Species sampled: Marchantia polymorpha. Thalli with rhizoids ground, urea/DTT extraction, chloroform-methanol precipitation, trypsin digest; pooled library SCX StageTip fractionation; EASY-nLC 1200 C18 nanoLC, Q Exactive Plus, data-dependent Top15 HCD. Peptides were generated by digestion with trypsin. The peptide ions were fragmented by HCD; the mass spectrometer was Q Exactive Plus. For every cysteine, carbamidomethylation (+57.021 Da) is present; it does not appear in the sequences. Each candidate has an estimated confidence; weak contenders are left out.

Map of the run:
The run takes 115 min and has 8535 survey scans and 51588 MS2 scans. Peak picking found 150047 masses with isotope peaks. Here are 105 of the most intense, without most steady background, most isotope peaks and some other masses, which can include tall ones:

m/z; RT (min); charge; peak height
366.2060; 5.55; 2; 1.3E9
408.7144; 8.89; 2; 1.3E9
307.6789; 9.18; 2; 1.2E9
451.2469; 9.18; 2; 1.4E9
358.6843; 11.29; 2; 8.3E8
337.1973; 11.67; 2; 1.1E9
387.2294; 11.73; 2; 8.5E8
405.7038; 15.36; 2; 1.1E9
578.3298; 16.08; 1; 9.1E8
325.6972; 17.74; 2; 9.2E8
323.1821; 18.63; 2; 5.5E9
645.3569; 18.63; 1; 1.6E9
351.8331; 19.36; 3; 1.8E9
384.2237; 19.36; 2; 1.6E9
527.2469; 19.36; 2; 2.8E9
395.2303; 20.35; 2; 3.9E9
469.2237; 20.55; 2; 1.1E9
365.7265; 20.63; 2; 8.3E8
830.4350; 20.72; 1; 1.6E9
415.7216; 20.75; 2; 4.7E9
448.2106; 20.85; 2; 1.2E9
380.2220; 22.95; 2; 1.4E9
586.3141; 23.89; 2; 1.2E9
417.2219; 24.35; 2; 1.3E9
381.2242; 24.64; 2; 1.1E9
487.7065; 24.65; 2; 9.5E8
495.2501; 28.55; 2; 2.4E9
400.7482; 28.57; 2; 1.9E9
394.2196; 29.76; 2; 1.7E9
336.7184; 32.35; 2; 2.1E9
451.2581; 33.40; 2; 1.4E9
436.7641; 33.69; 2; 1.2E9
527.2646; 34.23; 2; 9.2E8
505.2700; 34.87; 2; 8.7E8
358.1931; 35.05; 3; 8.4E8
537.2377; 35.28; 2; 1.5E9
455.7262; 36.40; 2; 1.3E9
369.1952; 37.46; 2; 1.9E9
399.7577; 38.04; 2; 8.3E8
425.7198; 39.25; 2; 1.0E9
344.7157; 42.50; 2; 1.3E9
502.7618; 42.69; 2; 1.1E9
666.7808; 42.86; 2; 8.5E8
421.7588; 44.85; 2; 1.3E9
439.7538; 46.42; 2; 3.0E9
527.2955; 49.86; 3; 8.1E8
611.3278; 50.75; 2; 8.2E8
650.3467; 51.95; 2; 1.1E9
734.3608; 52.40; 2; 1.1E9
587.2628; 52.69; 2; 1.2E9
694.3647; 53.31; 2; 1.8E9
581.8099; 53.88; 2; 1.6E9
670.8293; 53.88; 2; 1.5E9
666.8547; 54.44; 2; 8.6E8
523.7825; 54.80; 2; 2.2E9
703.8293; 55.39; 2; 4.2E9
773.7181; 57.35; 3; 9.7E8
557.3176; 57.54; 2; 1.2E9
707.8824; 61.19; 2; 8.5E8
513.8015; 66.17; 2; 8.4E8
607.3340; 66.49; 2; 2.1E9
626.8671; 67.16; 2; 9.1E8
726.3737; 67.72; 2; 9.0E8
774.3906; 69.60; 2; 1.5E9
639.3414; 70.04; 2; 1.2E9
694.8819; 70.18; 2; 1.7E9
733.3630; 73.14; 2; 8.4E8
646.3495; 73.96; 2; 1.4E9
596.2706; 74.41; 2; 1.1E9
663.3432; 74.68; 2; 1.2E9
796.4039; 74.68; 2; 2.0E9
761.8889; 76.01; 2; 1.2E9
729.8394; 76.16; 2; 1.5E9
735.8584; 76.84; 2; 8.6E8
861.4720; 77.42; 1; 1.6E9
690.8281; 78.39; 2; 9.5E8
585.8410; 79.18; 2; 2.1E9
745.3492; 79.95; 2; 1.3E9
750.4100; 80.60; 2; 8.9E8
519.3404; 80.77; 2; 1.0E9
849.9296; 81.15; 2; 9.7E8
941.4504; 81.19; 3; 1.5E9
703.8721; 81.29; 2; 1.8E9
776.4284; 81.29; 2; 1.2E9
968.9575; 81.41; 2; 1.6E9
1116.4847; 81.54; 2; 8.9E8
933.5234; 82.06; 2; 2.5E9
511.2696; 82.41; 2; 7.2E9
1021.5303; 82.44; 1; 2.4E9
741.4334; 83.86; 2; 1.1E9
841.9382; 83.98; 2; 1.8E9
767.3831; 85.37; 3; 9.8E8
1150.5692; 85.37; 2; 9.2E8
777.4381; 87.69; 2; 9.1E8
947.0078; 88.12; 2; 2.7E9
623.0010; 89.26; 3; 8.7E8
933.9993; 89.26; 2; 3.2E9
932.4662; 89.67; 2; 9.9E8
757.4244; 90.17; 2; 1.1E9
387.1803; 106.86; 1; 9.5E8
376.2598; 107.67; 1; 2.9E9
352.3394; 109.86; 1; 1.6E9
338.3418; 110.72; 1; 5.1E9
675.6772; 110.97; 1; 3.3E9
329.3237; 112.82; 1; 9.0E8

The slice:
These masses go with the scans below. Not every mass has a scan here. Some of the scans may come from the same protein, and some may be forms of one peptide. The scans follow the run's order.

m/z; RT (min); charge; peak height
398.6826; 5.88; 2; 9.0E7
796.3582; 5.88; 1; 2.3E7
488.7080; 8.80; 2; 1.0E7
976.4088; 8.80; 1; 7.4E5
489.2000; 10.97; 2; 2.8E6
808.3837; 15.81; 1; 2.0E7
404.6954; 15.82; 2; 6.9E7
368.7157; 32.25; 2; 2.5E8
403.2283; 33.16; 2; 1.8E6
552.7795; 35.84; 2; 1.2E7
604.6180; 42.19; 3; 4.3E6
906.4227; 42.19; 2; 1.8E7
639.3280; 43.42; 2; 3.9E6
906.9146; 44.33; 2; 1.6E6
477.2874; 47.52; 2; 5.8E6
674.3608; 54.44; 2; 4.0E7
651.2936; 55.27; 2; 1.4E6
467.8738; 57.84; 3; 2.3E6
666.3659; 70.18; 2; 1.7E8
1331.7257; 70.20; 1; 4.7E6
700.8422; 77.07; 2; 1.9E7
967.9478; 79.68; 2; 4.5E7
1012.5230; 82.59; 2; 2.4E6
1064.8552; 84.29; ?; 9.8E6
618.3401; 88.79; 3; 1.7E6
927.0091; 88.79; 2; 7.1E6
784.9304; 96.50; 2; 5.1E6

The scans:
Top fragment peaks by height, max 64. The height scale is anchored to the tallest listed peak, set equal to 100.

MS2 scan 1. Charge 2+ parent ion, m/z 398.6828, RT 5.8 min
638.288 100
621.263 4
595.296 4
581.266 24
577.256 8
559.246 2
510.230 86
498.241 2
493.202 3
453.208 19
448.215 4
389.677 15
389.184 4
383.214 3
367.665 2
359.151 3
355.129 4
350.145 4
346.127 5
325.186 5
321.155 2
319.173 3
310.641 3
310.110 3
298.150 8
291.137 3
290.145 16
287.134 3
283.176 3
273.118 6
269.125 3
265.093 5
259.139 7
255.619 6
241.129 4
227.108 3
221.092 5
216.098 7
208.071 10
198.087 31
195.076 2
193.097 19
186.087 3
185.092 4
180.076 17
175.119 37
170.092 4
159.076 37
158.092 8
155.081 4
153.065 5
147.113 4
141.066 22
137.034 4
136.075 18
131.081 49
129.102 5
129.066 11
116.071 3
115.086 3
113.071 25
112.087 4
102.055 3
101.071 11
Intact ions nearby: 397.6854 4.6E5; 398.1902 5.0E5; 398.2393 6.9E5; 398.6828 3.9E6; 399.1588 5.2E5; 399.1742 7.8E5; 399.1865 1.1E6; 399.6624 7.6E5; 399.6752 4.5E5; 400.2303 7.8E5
First choice: GTGAGYDR, 0.99
Protein: Proteasome subunit alpha type (AXG93_2269s1170, A0A176VLW7)
Fragment assignments: 638.288 y6; 510.230 y4; 131.081 a2; 175.119 y1; 159.076 b2; 198.087 b3-H2O; 581.266 y5; 141.066 b2-H2O; 453.208 y3; 193.097 internal-GY-CO; 136.075 imm. Y; 290.145 y2; 389.677 precursor-H2O^2+; 129.066 internal-GA; 101.071 internal-GA-CO; 158.092 y1-NH3; 259.139 a4; 216.098 b3; 255.619 y4^2+; 273.118 y2-NH3; 221.092 internal-GY; 621.263 y6-NH3; 112.087 imm. R-NH3; 269.125 b4-H2O; 493.202 y4-NH3; 287.134 b4; 186.087 internal-GAG; 310.641 y6-H2O^2+; 291.137 y5^2+

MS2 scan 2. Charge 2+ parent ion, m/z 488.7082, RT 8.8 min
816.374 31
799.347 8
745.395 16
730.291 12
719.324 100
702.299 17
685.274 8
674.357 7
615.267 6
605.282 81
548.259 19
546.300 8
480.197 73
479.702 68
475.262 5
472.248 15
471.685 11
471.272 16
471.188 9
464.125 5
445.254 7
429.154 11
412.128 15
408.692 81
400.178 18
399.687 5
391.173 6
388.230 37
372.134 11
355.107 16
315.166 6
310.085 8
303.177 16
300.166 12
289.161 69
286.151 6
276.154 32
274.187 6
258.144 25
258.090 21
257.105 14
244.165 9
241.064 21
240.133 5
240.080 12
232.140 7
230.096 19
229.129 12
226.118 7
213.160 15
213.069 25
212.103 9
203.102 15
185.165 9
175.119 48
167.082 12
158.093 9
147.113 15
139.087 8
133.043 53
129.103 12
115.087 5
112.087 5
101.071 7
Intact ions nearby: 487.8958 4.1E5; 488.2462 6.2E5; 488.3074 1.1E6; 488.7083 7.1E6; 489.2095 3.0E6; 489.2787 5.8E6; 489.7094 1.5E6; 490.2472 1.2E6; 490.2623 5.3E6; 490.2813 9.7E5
First choice: CPNGCVGGR, 0.99
Protein: Chitin-binding type-1 domain-containing protein (Mp_7g03030, A0AAF6BVL1)
Fragment assignments: 719.324 y7; 605.282 y6; 408.692 y8^2+; 480.197 precursor-NH3^2+; 289.161 y3; 479.702 precursor-H2O^2+; 133.043 a1; 175.119 y1; 388.230 y4; 816.374 y8; 258.090 b2; 548.259 y5; 230.096 a2; 400.178 y8-NH3^2+; 702.299 y7-NH3; 355.107 b3-NH3; 412.128 b4-NH3; 240.080 b2-H2O; 429.154 b4; 372.134 b3; 212.103 internal-PN; 158.093 y1-NH3; 799.347 y8-NH3; 232.140 y2; 112.087 imm. R-NH3

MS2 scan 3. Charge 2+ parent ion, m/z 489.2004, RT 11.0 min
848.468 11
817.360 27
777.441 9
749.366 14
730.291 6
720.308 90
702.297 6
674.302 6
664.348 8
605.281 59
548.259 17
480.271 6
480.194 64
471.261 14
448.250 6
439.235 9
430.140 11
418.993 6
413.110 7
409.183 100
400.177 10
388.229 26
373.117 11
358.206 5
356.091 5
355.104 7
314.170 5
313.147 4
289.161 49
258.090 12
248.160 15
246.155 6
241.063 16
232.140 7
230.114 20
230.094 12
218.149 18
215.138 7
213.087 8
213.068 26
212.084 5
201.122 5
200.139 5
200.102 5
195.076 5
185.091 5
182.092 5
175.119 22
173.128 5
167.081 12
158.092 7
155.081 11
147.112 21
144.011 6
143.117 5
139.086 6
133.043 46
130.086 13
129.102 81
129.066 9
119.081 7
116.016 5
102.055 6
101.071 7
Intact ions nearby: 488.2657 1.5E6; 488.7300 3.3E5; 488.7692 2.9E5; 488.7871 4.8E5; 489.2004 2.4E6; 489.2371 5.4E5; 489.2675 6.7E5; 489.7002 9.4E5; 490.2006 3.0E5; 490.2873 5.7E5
Compared with scan 2, the neutral mass is about 0.98 Da heavier. The peaks in common include that scan's b2, y1, y2, y3, y4, y5 and y6. Moved by the same mass, divided by the ion's charge: that scan's b3 to 373.117, b4 to 430.140, y7 to 720.308, y8 to 817.360, y8^2+ to 409.183.
First choice: CPN[Deamidated]GCVGGR, 0.99
Protein: Chitin-binding type-1 domain-containing protein (Mp_7g03030, A0AAF6BVL1)
Fragment assignments: 409.183 y8^2+; 720.308 y7; 480.194 precursor-H2O^2+; 605.281 y6; 289.161 y3; 133.043 a1; 817.360 y8; 388.229 y4; 175.119 y1; 548.259 y5; 230.094 a2; 258.090 b2; 373.117 b3; 430.140 b4; 213.087 internal-PN[Deamidated]; 355.104 b3-H2O; 158.092 y1-NH3; 413.110 b4-NH3; 232.140 y2; 356.091 b3-NH3; 185.091 internal-PN[Deamidated]-CO

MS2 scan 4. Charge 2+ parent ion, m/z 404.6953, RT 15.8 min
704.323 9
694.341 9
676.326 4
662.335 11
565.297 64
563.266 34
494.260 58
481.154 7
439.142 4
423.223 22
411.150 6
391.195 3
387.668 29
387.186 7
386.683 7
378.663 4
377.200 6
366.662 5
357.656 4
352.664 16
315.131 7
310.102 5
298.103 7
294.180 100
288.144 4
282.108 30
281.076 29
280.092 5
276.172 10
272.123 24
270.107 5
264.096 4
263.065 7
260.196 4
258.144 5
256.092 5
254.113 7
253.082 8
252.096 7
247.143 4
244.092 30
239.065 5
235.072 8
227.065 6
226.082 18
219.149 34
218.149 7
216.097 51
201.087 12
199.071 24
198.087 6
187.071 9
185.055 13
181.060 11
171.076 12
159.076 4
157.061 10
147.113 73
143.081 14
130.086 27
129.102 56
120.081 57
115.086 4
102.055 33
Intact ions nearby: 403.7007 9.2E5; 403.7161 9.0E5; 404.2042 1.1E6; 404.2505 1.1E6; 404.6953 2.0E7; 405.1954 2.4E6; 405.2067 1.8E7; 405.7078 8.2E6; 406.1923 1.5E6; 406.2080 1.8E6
First choice: NEAAEFK, 0.99
Protein: Proteasome subunit alpha type (AXG93_2269s1170, A0A176VLW7)
Fragment assignments: 294.180 y2; 147.113 y1; 565.297 y5; 494.260 y4; 120.081 imm. F; 129.102 y1-H2O; 216.097 a2; 102.055 imm. E; 244.092 b2; 130.086 y1-NH3; 272.123 internal-EAA; 423.223 y3; 226.082 b2-H2O; 143.081 internal-AA; 201.087 internal-EA; 276.172 y2-H2O; 694.341 y6; 254.113 internal-EAA-H2O; 298.103 b3-NH3; 315.131 b3; 227.065 b2-NH3; 676.326 y6-H2O; 115.086 internal-AA-CO

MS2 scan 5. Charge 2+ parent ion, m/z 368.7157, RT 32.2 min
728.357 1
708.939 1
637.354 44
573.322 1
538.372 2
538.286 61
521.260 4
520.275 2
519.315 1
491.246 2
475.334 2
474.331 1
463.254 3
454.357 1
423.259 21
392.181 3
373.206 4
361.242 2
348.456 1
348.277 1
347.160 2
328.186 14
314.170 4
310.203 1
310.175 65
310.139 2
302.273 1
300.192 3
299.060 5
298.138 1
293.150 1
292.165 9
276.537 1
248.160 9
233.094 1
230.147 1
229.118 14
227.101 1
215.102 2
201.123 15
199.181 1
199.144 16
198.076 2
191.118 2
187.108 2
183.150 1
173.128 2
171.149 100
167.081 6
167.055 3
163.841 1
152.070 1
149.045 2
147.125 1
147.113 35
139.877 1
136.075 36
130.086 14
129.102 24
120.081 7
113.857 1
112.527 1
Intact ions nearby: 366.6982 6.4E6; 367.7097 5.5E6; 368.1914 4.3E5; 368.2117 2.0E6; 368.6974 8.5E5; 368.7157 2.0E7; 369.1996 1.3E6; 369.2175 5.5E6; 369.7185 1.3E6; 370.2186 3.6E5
First choice: unidentified

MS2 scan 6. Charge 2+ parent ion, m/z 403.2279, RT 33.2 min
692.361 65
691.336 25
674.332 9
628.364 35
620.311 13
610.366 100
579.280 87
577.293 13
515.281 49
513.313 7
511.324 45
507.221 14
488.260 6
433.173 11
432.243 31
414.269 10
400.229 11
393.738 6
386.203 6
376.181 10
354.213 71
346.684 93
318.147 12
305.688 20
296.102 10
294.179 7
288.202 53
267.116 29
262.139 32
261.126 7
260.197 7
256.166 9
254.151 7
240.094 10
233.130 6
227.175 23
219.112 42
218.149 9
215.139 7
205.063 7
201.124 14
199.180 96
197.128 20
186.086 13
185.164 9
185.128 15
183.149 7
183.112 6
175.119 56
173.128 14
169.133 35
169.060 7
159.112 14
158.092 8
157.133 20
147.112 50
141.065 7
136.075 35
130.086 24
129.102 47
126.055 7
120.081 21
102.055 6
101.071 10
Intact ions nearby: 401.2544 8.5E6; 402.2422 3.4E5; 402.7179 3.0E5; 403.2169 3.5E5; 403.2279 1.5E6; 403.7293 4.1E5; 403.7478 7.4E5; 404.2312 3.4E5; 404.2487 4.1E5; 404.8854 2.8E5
First choice: IIM[Oxidation]GLDK, 0.99
Protein: Nuclear cap-binding protein subunit 2 (Mp_1g20560, A0AAF6ASB8)
Fragment assignments: 199.180 a2; 346.684 y6^2+; 579.280 y5; 692.361 y6; 147.112 y1; 515.281 y5-CH4SO; 129.102 y1-H2O; 628.364 y6-CH4SO; 262.139 y2; 432.243 y4; 130.086 y1-NH3; 227.175 b2; 318.147 internal-IM[Oxidation]G; 433.173 internal-M[Oxidation]GLD
Looks chimeric with: VPPIAGPR [z=2] - 175.119 y1; 197.128 b2; 294.179 b3; 400.229 y4; 513.313 y5; 610.366 y6

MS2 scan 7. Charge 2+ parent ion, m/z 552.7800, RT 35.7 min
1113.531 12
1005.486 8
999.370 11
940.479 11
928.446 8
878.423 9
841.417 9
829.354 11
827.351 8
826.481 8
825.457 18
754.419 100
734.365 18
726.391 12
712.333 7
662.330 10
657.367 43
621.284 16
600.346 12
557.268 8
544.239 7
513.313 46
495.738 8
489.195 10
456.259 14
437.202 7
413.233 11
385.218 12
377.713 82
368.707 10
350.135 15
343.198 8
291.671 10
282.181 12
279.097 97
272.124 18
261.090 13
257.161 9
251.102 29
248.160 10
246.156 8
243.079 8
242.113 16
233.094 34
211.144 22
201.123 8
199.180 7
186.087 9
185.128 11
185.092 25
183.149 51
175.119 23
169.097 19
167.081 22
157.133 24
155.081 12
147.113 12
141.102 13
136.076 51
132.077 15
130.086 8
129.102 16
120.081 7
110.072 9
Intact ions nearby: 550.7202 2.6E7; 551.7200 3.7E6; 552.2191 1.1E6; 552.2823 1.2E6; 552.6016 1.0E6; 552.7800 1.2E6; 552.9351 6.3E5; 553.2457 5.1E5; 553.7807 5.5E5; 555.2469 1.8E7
First choice: VGDVITESER, 0.90
Protein: DDE Tnp4 domain-containing protein (Mp_6g10730, A0AAF6BQP5)
Fragment assignments: 175.119 y1; 734.365 y6; 272.124 b3; 621.284 y5; 129.102 a2; 1005.486 y9
Looks chimeric with: YDAPGSPAVAR [z=2] - 246.156 y2; 279.097 b2; 350.135 b3; 513.313 y5; 600.346 y6; 657.367 y7; 754.419 y8; 825.457 y9; 940.479 y10

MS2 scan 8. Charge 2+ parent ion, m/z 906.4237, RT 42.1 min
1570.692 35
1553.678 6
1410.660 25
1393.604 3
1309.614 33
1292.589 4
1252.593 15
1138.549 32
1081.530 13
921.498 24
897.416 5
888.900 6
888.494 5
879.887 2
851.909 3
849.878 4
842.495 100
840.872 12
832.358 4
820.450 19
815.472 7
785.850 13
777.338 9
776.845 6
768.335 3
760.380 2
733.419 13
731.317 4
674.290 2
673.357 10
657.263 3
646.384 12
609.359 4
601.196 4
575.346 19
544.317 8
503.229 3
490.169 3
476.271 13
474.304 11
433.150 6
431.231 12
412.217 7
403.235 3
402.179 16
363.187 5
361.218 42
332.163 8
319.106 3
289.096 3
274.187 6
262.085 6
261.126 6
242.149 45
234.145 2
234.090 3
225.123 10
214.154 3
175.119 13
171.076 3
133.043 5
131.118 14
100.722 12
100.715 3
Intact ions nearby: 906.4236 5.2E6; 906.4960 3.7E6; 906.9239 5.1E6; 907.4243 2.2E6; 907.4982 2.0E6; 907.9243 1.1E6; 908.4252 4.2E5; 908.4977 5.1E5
First choice: IQCTGNGCTSSATISVR, 0.99
Protein: Chitin-binding type-1 domain-containing protein (Mp_7g03030, A0AAF6BVL1)
Fragment assignments: 242.149 b2; 361.218 y3; 1570.692 y15; 1309.614 y13; 1138.549 y11; 1410.660 y14; 921.498 y9; 820.450 y8; 575.346 y5; 402.179 b3; 1252.593 y12; 175.119 y1; 733.419 y7; 1081.530 y10; 785.850 y15^2+; 646.384 y6; 840.872 y16-H2O^2+; 474.304 y4; 225.123 b2-NH3; 777.338 y15-NH3^2+; 776.845 y15-H2O^2+; 262.085 internal-CT; 274.187 y2; 433.150 internal-CTGN; 1553.678 y15-NH3; 897.416 precursor-H2O^2+; 133.043 imm. C(cam); 849.878 y16^2+; 1292.589 y13-NH3; 731.317 b7; 234.090 internal-CT-CO; 289.096 internal-QC; 657.263 b6-NH3; 214.154 a2; 503.229 b4; 319.106 internal-CTG; 674.290 b6

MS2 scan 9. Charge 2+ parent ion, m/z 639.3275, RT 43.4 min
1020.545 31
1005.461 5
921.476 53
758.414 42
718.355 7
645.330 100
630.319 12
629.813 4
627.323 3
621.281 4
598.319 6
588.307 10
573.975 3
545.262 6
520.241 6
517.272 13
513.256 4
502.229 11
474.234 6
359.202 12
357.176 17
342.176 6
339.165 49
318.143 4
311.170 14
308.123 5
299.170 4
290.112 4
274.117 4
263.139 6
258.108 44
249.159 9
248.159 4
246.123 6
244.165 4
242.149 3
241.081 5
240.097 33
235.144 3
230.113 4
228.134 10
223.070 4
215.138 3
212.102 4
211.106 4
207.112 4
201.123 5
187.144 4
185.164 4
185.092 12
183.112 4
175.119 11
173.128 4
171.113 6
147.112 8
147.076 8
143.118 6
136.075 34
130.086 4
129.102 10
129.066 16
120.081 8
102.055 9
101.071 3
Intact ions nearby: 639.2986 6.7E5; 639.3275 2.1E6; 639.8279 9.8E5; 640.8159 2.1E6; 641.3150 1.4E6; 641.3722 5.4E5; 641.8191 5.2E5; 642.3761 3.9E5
First choice: EQVYIGAGTPSR, 0.99
Protein: Protein CMSS1 (Mp_3g10980, A0AAF6AZJ5)
Fragment assignments: 645.330 y7; 921.476 y9; 339.165 b3-H2O; 258.108 b2; 758.414 y8; 136.075 imm. Y; 240.097 b2-H2O; 1020.545 y10; 357.176 b3; 129.066 internal-GA; 517.272 y5; 185.092 internal-PS; 630.319 precursor-H2O^2+; 359.202 y3; 175.119 y1; 502.229 b4-H2O; 588.307 y6; 228.134 internal-QV; 102.055 a1; 263.139 internal-VY; 171.113 internal-IG; 342.176 y3-NH3; 520.241 b4; 143.118 internal-IG-CO; 241.081 b2-NH3; 299.170 internal-IGAG; 230.113 a2; 242.149 internal-IGA; 101.071 imm. Q; 627.323 y7-H2O; 235.144 internal-VY-CO

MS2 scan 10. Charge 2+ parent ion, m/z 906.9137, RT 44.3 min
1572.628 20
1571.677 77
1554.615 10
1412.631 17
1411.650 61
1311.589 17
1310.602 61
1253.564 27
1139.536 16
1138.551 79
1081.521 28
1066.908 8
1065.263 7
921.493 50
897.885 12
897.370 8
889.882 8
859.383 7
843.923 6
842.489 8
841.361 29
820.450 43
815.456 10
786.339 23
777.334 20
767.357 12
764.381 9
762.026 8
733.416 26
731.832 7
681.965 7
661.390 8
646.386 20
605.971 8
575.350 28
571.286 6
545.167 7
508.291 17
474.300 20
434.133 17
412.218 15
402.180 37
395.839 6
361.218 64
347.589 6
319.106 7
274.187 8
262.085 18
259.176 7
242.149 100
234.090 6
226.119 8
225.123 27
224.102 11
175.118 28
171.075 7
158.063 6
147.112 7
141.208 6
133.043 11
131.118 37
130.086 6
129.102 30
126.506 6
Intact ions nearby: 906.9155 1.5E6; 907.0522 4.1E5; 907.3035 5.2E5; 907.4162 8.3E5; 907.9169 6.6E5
Compared with scan 8, the neutral mass is about 0.98 Da heavier. The peaks in common include that scan's y4, y5, y6, y7, y8, y9, y10 and y11. Shifted by that mass, divided by the ion's charge: that scan's y12 to 1253.564, y13 to 1310.602, y14 to 1411.650, y15 to 1571.677, y15^2+ to 786.339.
First choice: IQCTGN[Deamidated]GCTSSATISVR, 0.98
Protein: Chitin-binding type-1 domain-containing protein (Mp_7g03030, A0AAF6BVL1)
Fragment assignments: 242.149 b2; 1138.551 y11; 1571.677 y15; 361.218 y3; 1411.650 y14; 1310.602 y13; 921.493 y9; 820.450 y8; 402.180 b3; 841.361 y16-H2O^2+; 575.350 y5; 1081.521 y10; 175.118 y1; 1253.564 y12; 225.123 b2-NH3; 733.416 y7; 786.339 y15^2+; 474.300 y4; 646.386 y6; 777.334 y15-H2O^2+; 262.085 internal-CT; 434.133 internal-CTGN[Deamidated]; 133.043 imm. C(cam); 274.187 y2; 319.106 internal-CTG; 234.090 internal-CT-CO

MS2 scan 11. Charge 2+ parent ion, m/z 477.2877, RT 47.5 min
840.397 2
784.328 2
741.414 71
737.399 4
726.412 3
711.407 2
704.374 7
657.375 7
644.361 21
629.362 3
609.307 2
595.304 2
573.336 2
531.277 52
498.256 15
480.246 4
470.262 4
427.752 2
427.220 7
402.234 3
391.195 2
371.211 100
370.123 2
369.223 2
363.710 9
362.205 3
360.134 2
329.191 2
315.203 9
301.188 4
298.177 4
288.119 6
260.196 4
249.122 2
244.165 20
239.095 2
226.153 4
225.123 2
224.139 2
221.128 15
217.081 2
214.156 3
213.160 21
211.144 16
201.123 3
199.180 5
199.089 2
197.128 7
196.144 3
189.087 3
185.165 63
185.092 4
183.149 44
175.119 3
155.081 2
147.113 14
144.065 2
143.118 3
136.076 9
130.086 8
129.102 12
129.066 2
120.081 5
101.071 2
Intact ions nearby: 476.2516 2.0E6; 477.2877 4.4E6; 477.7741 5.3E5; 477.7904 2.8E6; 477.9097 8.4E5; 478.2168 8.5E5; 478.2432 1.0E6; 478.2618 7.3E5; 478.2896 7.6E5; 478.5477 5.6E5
First choice: VLPISEAPK, 0.99
Protein: AAA+ ATPase domain-containing protein (AXG93_4601s1370, A0A176VZ70)
Fragment assignments: 371.211 y7^2+; 741.414 y7; 185.165 a2; 531.277 y5; 183.149 internal-LP-CO; 644.361 y6; 213.160 b2; 244.165 y2; 211.144 internal-LP; 498.256 internal-PISEA; 147.113 y1; 129.102 y1-H2O; 315.203 y3; 130.086 y1-NH3; 427.220 y4-NH3; 288.119 internal-SEA; 298.177 y3-NH3; 226.153 y2-H2O; 362.205 y7-H2O^2+; 189.087 internal-SE-CO; 201.123 internal-IS; 427.752 y8^2+; 217.081 internal-SE; 595.304 internal-PISEAP

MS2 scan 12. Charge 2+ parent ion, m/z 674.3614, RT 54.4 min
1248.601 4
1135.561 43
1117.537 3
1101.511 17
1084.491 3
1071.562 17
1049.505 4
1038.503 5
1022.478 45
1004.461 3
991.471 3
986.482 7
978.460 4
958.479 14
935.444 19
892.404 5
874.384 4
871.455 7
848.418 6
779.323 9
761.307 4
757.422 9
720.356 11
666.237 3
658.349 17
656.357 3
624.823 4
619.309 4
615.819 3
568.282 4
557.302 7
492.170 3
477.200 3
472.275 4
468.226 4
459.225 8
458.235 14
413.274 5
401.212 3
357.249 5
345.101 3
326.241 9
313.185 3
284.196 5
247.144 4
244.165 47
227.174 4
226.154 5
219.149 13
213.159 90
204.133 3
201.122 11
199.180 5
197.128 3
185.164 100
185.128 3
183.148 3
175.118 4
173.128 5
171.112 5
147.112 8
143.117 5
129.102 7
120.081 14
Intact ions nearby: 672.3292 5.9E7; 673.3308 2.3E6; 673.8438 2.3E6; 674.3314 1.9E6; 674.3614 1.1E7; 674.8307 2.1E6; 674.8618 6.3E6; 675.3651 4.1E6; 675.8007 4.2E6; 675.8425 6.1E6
First choice: VILSSQTM[Oxidation]DIPK, 0.99
Protein: Large ribosomal subunit protein uL6 alpha-beta domain-containing protein (AXG93_1913s1940, A0A176WLA8)
Fragment assignments: 185.164 a2; 213.159 b2; 244.165 y2; 1022.478 y9; 1135.561 y10; 935.444 y8; 1071.562 y10-CH4SO; 958.479 y9-CH4SO; 720.356 y6; 201.122 internal-LS; 326.241 b3; 459.225 y8-H2O^2+; 147.112 y1; 129.102 y1-H2O; 848.418 y7; 173.128 internal-LS-CO; 226.154 y2-H2O; 357.249 y3; 413.274 b4; 199.180 internal-IL-CO; 619.309 y5; 227.174 internal-IL; 468.226 y8^2+; 624.823 y11^2+; 568.282 y10^2+; 472.275 y4; 1004.461 y9-H2O; 615.819 y11-H2O^2+; 991.471 b9; 492.170 internal-QTM[Oxidation]D; 477.200 internal-TM[Oxidation]DI; 656.357 y6-CH4SO

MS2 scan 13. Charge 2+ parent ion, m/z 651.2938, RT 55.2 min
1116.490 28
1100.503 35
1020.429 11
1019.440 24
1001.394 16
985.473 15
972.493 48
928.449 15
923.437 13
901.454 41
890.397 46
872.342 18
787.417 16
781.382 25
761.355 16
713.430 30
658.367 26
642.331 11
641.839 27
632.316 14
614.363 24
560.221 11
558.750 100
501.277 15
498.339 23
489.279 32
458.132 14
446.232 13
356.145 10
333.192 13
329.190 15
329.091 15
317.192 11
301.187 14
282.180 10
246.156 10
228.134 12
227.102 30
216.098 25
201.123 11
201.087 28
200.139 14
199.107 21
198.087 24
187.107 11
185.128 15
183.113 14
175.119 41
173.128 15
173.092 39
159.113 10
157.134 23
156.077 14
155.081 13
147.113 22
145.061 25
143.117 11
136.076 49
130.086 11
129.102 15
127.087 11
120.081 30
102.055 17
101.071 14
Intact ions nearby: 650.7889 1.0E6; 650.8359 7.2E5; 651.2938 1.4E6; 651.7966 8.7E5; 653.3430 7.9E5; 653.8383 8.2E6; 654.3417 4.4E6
First choice: SGAYNM[Oxidation]ESLWK, 0.90
Protein: non-specific serine/threonine protein kinase (AXG93_2190s1300, A0A176WGF7)
Fragment assignments: 136.076 imm. Y; 216.098 b3; 145.061 b2; 198.087 b3-H2O; 147.113 y1; 102.055 imm. E; 129.102 y1-H2O; 923.437 y7; 333.192 y2; 130.086 y1-NH3
Looks chimeric with: QGCEIVIATPGR [z=2] - 175.119 y1; 329.190 y3; 501.277 y5; 614.363 y6; 713.430 y7

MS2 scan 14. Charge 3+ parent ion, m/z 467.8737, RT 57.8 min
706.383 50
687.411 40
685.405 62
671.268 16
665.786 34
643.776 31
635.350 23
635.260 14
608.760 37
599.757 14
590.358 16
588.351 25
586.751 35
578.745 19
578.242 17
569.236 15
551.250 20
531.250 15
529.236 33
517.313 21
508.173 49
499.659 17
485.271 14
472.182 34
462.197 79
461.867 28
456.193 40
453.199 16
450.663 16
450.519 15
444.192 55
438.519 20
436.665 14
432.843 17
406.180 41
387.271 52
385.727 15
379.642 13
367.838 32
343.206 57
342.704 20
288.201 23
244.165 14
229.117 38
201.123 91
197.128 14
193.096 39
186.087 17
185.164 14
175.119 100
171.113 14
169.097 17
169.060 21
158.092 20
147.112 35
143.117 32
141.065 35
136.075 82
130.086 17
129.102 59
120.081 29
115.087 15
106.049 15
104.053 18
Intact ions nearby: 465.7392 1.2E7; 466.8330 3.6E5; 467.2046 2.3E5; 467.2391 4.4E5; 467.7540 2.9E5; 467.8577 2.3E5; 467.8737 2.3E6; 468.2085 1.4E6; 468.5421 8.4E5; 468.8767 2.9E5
First choice: unidentified

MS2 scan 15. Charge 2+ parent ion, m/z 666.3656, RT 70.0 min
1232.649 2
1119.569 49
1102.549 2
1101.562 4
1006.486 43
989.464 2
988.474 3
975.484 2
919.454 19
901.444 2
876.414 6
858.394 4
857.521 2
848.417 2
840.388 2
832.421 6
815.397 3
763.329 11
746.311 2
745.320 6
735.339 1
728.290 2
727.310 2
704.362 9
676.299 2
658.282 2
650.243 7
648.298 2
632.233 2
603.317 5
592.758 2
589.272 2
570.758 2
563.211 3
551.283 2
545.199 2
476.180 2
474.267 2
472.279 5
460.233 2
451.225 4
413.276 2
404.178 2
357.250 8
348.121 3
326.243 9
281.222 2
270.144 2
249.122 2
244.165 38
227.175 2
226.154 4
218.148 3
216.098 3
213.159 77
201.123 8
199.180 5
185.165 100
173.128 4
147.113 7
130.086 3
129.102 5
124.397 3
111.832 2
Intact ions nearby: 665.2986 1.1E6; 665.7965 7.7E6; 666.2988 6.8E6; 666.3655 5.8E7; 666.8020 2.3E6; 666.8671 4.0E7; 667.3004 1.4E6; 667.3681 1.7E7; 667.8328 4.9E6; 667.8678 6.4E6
Against scan 12, the neutral mass is about 15.99 Da lighter. The peaks in common include that scan's b2, b3, b4, y1, y2, y3 and y4. Moved by the same mass: scan 12's b9 to 975.484, y5 to 603.317, y6 to 704.362, y7 to 832.421, y8 to 919.454.
First choice: VILSSQTMDIPK, 0.99
Protein: Large ribosomal subunit protein uL6 alpha-beta domain-containing protein (AXG93_1913s1940, A0A176WLA8)
Fragment assignments: 185.165 a2; 213.159 b2; 1119.569 y10; 1006.486 y9; 244.165 y2; 919.454 y8; 704.362 y6; 326.243 b3; 201.123 internal-LS; 357.250 y3; 147.113 y1; 832.421 y7; 199.180 internal-IL-CO; 472.279 y4; 603.317 y5; 129.102 y1-H2O; 173.128 internal-LS-CO; 451.225 y8-H2O^2+; 226.154 y2-H2O; 1101.562 y10-H2O; 988.474 y9-H2O; 348.121 internal-TMD; 130.086 y1-NH3; 815.397 y7-NH3; 216.098 internal-SQ; 1232.649 y11; 413.276 b4; 476.180 internal-QTMD; 551.283 y10-H2O^2+; 227.175 internal-IL; 1102.549 y10-NH3; 989.464 y9-NH3; 975.484 b9; 404.178 internal-SSQT; 901.444 y8-H2O; 460.233 y8^2+

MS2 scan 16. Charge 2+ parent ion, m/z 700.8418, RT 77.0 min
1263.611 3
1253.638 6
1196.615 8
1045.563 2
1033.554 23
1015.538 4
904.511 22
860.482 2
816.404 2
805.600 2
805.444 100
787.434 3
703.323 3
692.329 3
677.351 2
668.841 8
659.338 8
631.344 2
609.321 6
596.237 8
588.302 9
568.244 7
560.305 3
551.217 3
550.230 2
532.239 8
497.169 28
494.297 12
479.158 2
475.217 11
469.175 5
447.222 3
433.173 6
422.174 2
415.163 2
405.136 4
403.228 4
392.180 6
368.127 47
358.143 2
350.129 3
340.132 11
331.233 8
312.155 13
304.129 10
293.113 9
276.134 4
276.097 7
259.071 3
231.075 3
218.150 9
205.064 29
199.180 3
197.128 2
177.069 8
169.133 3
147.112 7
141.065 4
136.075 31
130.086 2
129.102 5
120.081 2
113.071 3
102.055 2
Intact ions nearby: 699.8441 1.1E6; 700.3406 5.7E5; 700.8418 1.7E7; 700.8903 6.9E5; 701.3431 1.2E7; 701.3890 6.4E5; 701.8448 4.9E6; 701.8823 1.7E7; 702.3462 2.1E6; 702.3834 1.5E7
First choice: M[Oxidation]GYEVPVDYLAK, 0.99
Protein: Proteasome subunit alpha type (AXG93_2269s1170, A0A176VLW7)
Fragment assignments: 805.444 y7; 368.127 b3; 136.075 imm. Y; 205.064 b2; 497.169 b4; 1033.554 y9; 904.511 y8; 312.155 internal-PVD; 494.297 y4; 475.217 internal-PVDY; 340.132 a3; 304.129 b3-CH4SO; 218.150 y2; 293.113 internal-YE; 588.302 internal-PVDYL; 668.841 precursor-CH4SO^2+; 532.239 b5-CH4SO; 596.237 b5; 659.338 internal-PVDYLA; 1196.615 y10; 331.233 y3; 177.069 a2; 568.244 a5; 147.112 y1; 1253.638 y11; 609.321 y5; 433.173 b4-CH4SO; 392.180 internal-YEV; 469.175 a4; 129.102 y1-H2O; 403.228 y7^2+; 1015.538 y9-H2O; 141.065 b2-CH4SO; 692.329 precursor-NH3^2+; 787.434 y7-H2O; 169.133 internal-VP-CO; 479.158 b4-H2O; 130.086 y1-NH3; 197.128 internal-VP; 102.055 imm. E

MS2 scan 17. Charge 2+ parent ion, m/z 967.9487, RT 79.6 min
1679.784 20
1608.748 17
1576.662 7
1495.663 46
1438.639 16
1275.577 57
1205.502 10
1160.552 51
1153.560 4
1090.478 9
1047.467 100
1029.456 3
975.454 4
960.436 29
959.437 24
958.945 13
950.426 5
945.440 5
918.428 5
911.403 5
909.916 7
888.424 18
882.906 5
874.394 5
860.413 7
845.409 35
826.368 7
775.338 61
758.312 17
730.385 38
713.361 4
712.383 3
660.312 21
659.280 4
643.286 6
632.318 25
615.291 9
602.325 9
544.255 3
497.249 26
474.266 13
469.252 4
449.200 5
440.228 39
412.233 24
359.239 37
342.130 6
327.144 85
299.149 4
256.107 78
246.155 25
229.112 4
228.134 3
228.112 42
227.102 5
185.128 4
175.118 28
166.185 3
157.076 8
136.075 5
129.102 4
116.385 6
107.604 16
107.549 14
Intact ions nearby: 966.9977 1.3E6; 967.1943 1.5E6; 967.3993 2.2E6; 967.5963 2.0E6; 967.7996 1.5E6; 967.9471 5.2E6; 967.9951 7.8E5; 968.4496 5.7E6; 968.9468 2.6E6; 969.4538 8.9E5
First choice: unassigned

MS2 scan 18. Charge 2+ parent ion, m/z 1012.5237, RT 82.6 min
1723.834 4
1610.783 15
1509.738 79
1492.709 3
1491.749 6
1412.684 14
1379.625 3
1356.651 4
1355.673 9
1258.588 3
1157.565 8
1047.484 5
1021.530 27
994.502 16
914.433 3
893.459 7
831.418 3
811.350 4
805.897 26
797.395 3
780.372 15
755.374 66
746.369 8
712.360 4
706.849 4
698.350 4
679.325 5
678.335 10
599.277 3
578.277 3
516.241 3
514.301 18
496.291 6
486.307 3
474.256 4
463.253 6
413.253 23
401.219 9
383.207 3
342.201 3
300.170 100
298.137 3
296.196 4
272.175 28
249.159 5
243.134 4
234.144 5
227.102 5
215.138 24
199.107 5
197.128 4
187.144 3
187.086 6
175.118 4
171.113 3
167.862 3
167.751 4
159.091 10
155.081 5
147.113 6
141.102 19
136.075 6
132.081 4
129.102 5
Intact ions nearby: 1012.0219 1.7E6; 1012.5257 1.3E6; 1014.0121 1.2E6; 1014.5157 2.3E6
First choice: LWITPGPTYTITTDQTSK as its M+1 isotope, 0.99
Protein: non-specific serine/threonine protein kinase (AXG93_2190s1300, A0A176WGF7)
Fragment assignments: 300.170 b2; 1509.738 y14; 755.374 y14^2+; 272.175 a2; 805.897 y15^2+; 215.138 internal-IT; 413.253 b3; 514.301 b4; 994.502 y9; 780.372 y7; 1610.783 y15; 1412.684 y13; 678.335 y12^2+; 159.091 imm. W; 401.219 internal-WIT; 1355.673 y12; 1157.565 y10; 746.369 y14-H2O^2+; 893.459 y8; 147.113 y1; 136.075 imm. Y; 463.253 y4; 496.291 b4-H2O; 679.325 y6; 155.081 internal-PG; 129.102 y1-H2O; 234.144 y2; 199.107 internal-TP; 706.849 y13^2+; 197.128 internal-IT-H2O; 383.207 internal-WIT-H2O; 1492.709 y14-NH3; 578.277 y5; 516.241 internal-PGPTY; 187.144 internal-IT-CO; 171.113 internal-TP-CO; 486.307 a4

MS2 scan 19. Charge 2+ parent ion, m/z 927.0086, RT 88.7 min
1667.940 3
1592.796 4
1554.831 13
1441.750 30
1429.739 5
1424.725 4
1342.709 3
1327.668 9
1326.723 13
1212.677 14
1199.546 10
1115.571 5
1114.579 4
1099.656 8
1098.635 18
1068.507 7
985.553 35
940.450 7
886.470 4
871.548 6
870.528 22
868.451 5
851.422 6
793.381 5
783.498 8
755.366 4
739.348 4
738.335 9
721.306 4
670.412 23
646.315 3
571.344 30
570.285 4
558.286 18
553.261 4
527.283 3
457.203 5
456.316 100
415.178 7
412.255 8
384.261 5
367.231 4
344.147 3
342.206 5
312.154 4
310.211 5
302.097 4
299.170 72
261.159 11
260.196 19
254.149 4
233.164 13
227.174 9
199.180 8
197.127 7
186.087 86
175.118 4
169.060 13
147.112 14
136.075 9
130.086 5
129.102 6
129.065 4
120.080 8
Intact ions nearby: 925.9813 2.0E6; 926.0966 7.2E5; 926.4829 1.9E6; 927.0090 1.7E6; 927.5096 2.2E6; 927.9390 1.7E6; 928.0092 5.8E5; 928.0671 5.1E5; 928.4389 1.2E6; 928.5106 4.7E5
First choice: GQLLDNNLDSIVDPVIK, 0.99
Protein: non-specific serine/threonine protein kinase (AXG93_2190s1300, A0A176WGF7)
Fragment assignments: 456.316 y4; 186.087 b2; 299.170 b3; 985.553 y9; 1441.750 y13; 571.344 y5; 670.412 y6; 870.528 y8; 260.196 y2; 1098.635 y10; 147.112 y1; 1212.677 y11; 1326.723 y12; 169.060 b2-NH3; 1554.831 y14; 738.335 b7-NH3; 227.174 internal-LL; 783.498 y7; 412.255 b4; 199.180 internal-LL-CO; 197.127 internal-PV; 851.422 b8-NH3; 129.102 y1-H2O; 868.451 b8; 384.261 a4; 310.211 internal-PVI; 130.086 y1-NH3; 457.203 internal-LDNN; 312.154 internal-VDP; 755.366 b7; 1424.725 y13-NH3; 527.283 b5

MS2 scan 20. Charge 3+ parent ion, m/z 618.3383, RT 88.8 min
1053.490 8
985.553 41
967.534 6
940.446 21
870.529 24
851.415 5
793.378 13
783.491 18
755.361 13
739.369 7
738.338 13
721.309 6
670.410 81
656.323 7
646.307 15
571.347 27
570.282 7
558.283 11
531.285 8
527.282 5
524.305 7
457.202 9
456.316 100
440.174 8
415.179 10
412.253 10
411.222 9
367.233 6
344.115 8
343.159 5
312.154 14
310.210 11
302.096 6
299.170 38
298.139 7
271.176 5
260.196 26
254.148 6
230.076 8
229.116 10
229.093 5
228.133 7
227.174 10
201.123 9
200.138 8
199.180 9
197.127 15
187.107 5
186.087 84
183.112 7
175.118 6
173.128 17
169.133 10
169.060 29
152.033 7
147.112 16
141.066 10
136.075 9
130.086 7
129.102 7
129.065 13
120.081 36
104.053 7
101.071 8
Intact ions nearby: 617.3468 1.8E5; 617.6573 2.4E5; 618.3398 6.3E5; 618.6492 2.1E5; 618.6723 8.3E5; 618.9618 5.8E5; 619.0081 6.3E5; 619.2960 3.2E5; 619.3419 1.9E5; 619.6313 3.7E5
The same neutral mass as scan 19, at another charge and at about the same time. The peaks in common include scan 19's y1, y2, y4, y5, y6, y7, y8 and y9.
First choice: GQLLDNNLDSIVDPVIK, 0.99
Protein: non-specific serine/threonine protein kinase (AXG93_2190s1300, A0A176WGF7)
Fragment assignments: 456.316 y4; 186.087 b2; 670.410 y6; 985.553 y9; 299.170 b3; 169.060 b2-NH3; 571.347 y5; 260.196 y2; 870.529 y8; 783.491 y7; 173.128 internal-SI-CO; 147.112 y1; 197.127 internal-PV; 312.154 internal-VDP; 755.361 b7; 738.338 b7-NH3; 310.210 internal-PVI; 229.116 internal-LD; 169.133 internal-PV-CO; 412.253 b4; 227.174 internal-LL; 199.180 internal-LL-CO; 411.222 internal-VDPV; 457.202 internal-LDNN; 201.123 internal-SI; 200.138 internal-NL-CO; 230.076 internal-DN; 101.071 imm. Q; 1053.490 b10-NH3; 130.086 y1-NH3; 183.112 internal-SI-H2O; 129.102 y1-H2O; 228.133 internal-NL; 967.534 y9-H2O; 851.415 b8-NH3; 271.176 a3; 229.093 internal-NN; 343.159 internal-LDN; 527.282 b5

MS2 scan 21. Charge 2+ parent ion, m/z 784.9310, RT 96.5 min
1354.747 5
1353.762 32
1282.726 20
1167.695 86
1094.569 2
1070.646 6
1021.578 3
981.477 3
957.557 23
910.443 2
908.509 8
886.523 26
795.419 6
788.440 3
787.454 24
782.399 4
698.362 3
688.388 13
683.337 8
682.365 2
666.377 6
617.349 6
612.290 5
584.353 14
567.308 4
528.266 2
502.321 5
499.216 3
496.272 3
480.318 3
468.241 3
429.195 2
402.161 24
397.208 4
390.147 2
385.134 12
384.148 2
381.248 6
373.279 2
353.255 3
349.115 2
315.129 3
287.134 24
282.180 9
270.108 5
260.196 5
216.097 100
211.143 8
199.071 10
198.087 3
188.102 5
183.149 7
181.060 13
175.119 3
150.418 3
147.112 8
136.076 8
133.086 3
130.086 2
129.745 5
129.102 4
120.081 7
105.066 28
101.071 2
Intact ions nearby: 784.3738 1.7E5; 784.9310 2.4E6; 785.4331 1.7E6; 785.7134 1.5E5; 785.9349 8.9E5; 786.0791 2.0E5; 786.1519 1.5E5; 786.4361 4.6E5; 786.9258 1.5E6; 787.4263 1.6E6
First choice: SQADPLAVVADEILK, 0.99
Protein: AAA+ ATPase domain-containing protein (AXG93_4601s1370, A0A176VZ70)
Fragment assignments: 216.097 b2; 1167.695 y11; 1353.762 y13; 886.523 y8; 402.161 b4; 787.454 y7; 287.134 b3; 957.557 y9; 1282.726 y12; 584.353 y11^2+; 688.388 y6; 385.134 b4-NH3; 199.071 b2-NH3; 282.180 internal-PLA; 683.337 b7; 211.143 internal-PL; 147.112 y1; 183.149 internal-PL-CO; 1070.646 y10; 617.349 y5; 381.248 internal-PLAV; 502.321 y4; 188.102 a2; 612.290 b6; 260.196 y2; 270.108 b3-NH3; 782.399 b8; 397.208 internal-ADPL; 129.102 y1-H2O; 480.318 internal-PLAVV; 315.129 internal-QAD; 198.087 b2-H2O; 499.216 b5; 384.148 b4-H2O; 373.279 y3; 101.071 imm. Q; 429.195 internal-ADEI; 130.086 y1-NH3

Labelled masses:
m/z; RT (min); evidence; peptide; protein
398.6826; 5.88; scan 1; GTGAGYDR; Proteasome subunit alpha type (A0A176VLW7)
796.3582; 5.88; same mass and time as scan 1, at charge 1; GTGAGYDR; Proteasome subunit alpha type (A0A176VLW7)
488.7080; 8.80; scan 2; CPNGCVGGR; Chitin-binding type-1 domain-containing protein (A0AAF6BVL1)
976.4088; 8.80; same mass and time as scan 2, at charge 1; CPNGCVGGR; Chitin-binding type-1 domain-containing protein (A0AAF6BVL1)
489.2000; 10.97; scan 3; CPN[Deamidated]GCVGGR; Chitin-binding type-1 domain-containing protein (A0AAF6BVL1)
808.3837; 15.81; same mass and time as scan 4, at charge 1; NEAAEFK; Proteasome subunit alpha type (A0A176VLW7)
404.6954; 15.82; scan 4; NEAAEFK; Proteasome subunit alpha type (A0A176VLW7)
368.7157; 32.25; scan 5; unknown; -
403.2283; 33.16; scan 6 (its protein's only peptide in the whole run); IIM[Oxidation]GLDK; Nuclear cap-binding protein subunit 2 (A0AAF6ASB8) (rests on one peptide)
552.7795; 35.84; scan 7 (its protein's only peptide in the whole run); VGDVITESER; DDE Tnp4 domain-containing protein (A0AAF6BQP5) (rests on one peptide)
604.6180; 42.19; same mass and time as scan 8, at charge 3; IQCTGNGCTSSATISVR; Chitin-binding type-1 domain-containing protein (A0AAF6BVL1)
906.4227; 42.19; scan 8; IQCTGNGCTSSATISVR; Chitin-binding type-1 domain-containing protein (A0AAF6BVL1)
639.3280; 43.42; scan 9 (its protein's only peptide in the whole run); EQVYIGAGTPSR; Protein CMSS1 (A0AAF6AZJ5) (rests on one peptide)
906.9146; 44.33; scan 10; IQCTGN[Deamidated]GCTSSATISVR; Chitin-binding type-1 domain-containing protein (A0AAF6BVL1)
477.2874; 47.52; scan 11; VLPISEAPK; AAA+ ATPase domain-containing protein (A0A176VZ70)
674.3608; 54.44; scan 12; VILSSQTM[Oxidation]DIPK; Large ribosomal subunit protein uL6 alpha-beta domain-containing protein (A0A176WLA8)
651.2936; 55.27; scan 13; SGAYNM[Oxidation]ESLWK; non-specific serine/threonine protein kinase (A0A176WGF7)
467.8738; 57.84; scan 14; unknown; -
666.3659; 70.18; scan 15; VILSSQTMDIPK; Large ribosomal subunit protein uL6 alpha-beta domain-containing protein (A0A176WLA8)
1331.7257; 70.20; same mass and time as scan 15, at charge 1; VILSSQTMDIPK; Large ribosomal subunit protein uL6 alpha-beta domain-containing protein (A0A176WLA8)
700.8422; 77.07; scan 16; M[Oxidation]GYEVPVDYLAK; Proteasome subunit alpha type (A0A176VLW7)
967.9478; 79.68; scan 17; unknown; -
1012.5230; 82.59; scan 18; LWITPGPTYTITTDQTSK as its M+1 isotope; non-specific serine/threonine protein kinase (A0A176WGF7)
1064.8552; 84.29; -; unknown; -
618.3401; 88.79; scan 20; GQLLDNNLDSIVDPVIK; non-specific serine/threonine protein kinase (A0A176WGF7)
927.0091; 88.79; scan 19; GQLLDNNLDSIVDPVIK; non-specific serine/threonine protein kinase (A0A176WGF7)
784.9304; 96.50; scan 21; SQADPLAVVADEILK; AAA+ ATPase domain-containing protein (A0A176VZ70)

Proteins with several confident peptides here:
- Scans 1, 4 and 16: 3 peptides of Proteasome subunit alpha type (AXG93_2269s1170, A0A176VLW7). These scans cover residues 4-11, 96-102 and 105-116 of its 246 residues.
- Scans 2, 3, 8 and 10: 2 peptides of Chitin-binding type-1 domain-containing protein (Mp_7g03030, A0AAF6BVL1). These scans cover residues 215-231 and 236-244 of its 275 residues.
- Scans 11 and 21: 2 peptides of AAA+ ATPase domain-containing protein (AXG93_4601s1370, A0A176VZ70). These scans cover residues 223-237 and 447-455 of its 517 residues.
- Scans 13, 18, 19 and 20: 3 peptides of non-specific serine/threonine protein kinase (AXG93_2190s1300, A0A176WGF7). These scans cover residues 230-247 and 877-904 of its 1014 residues.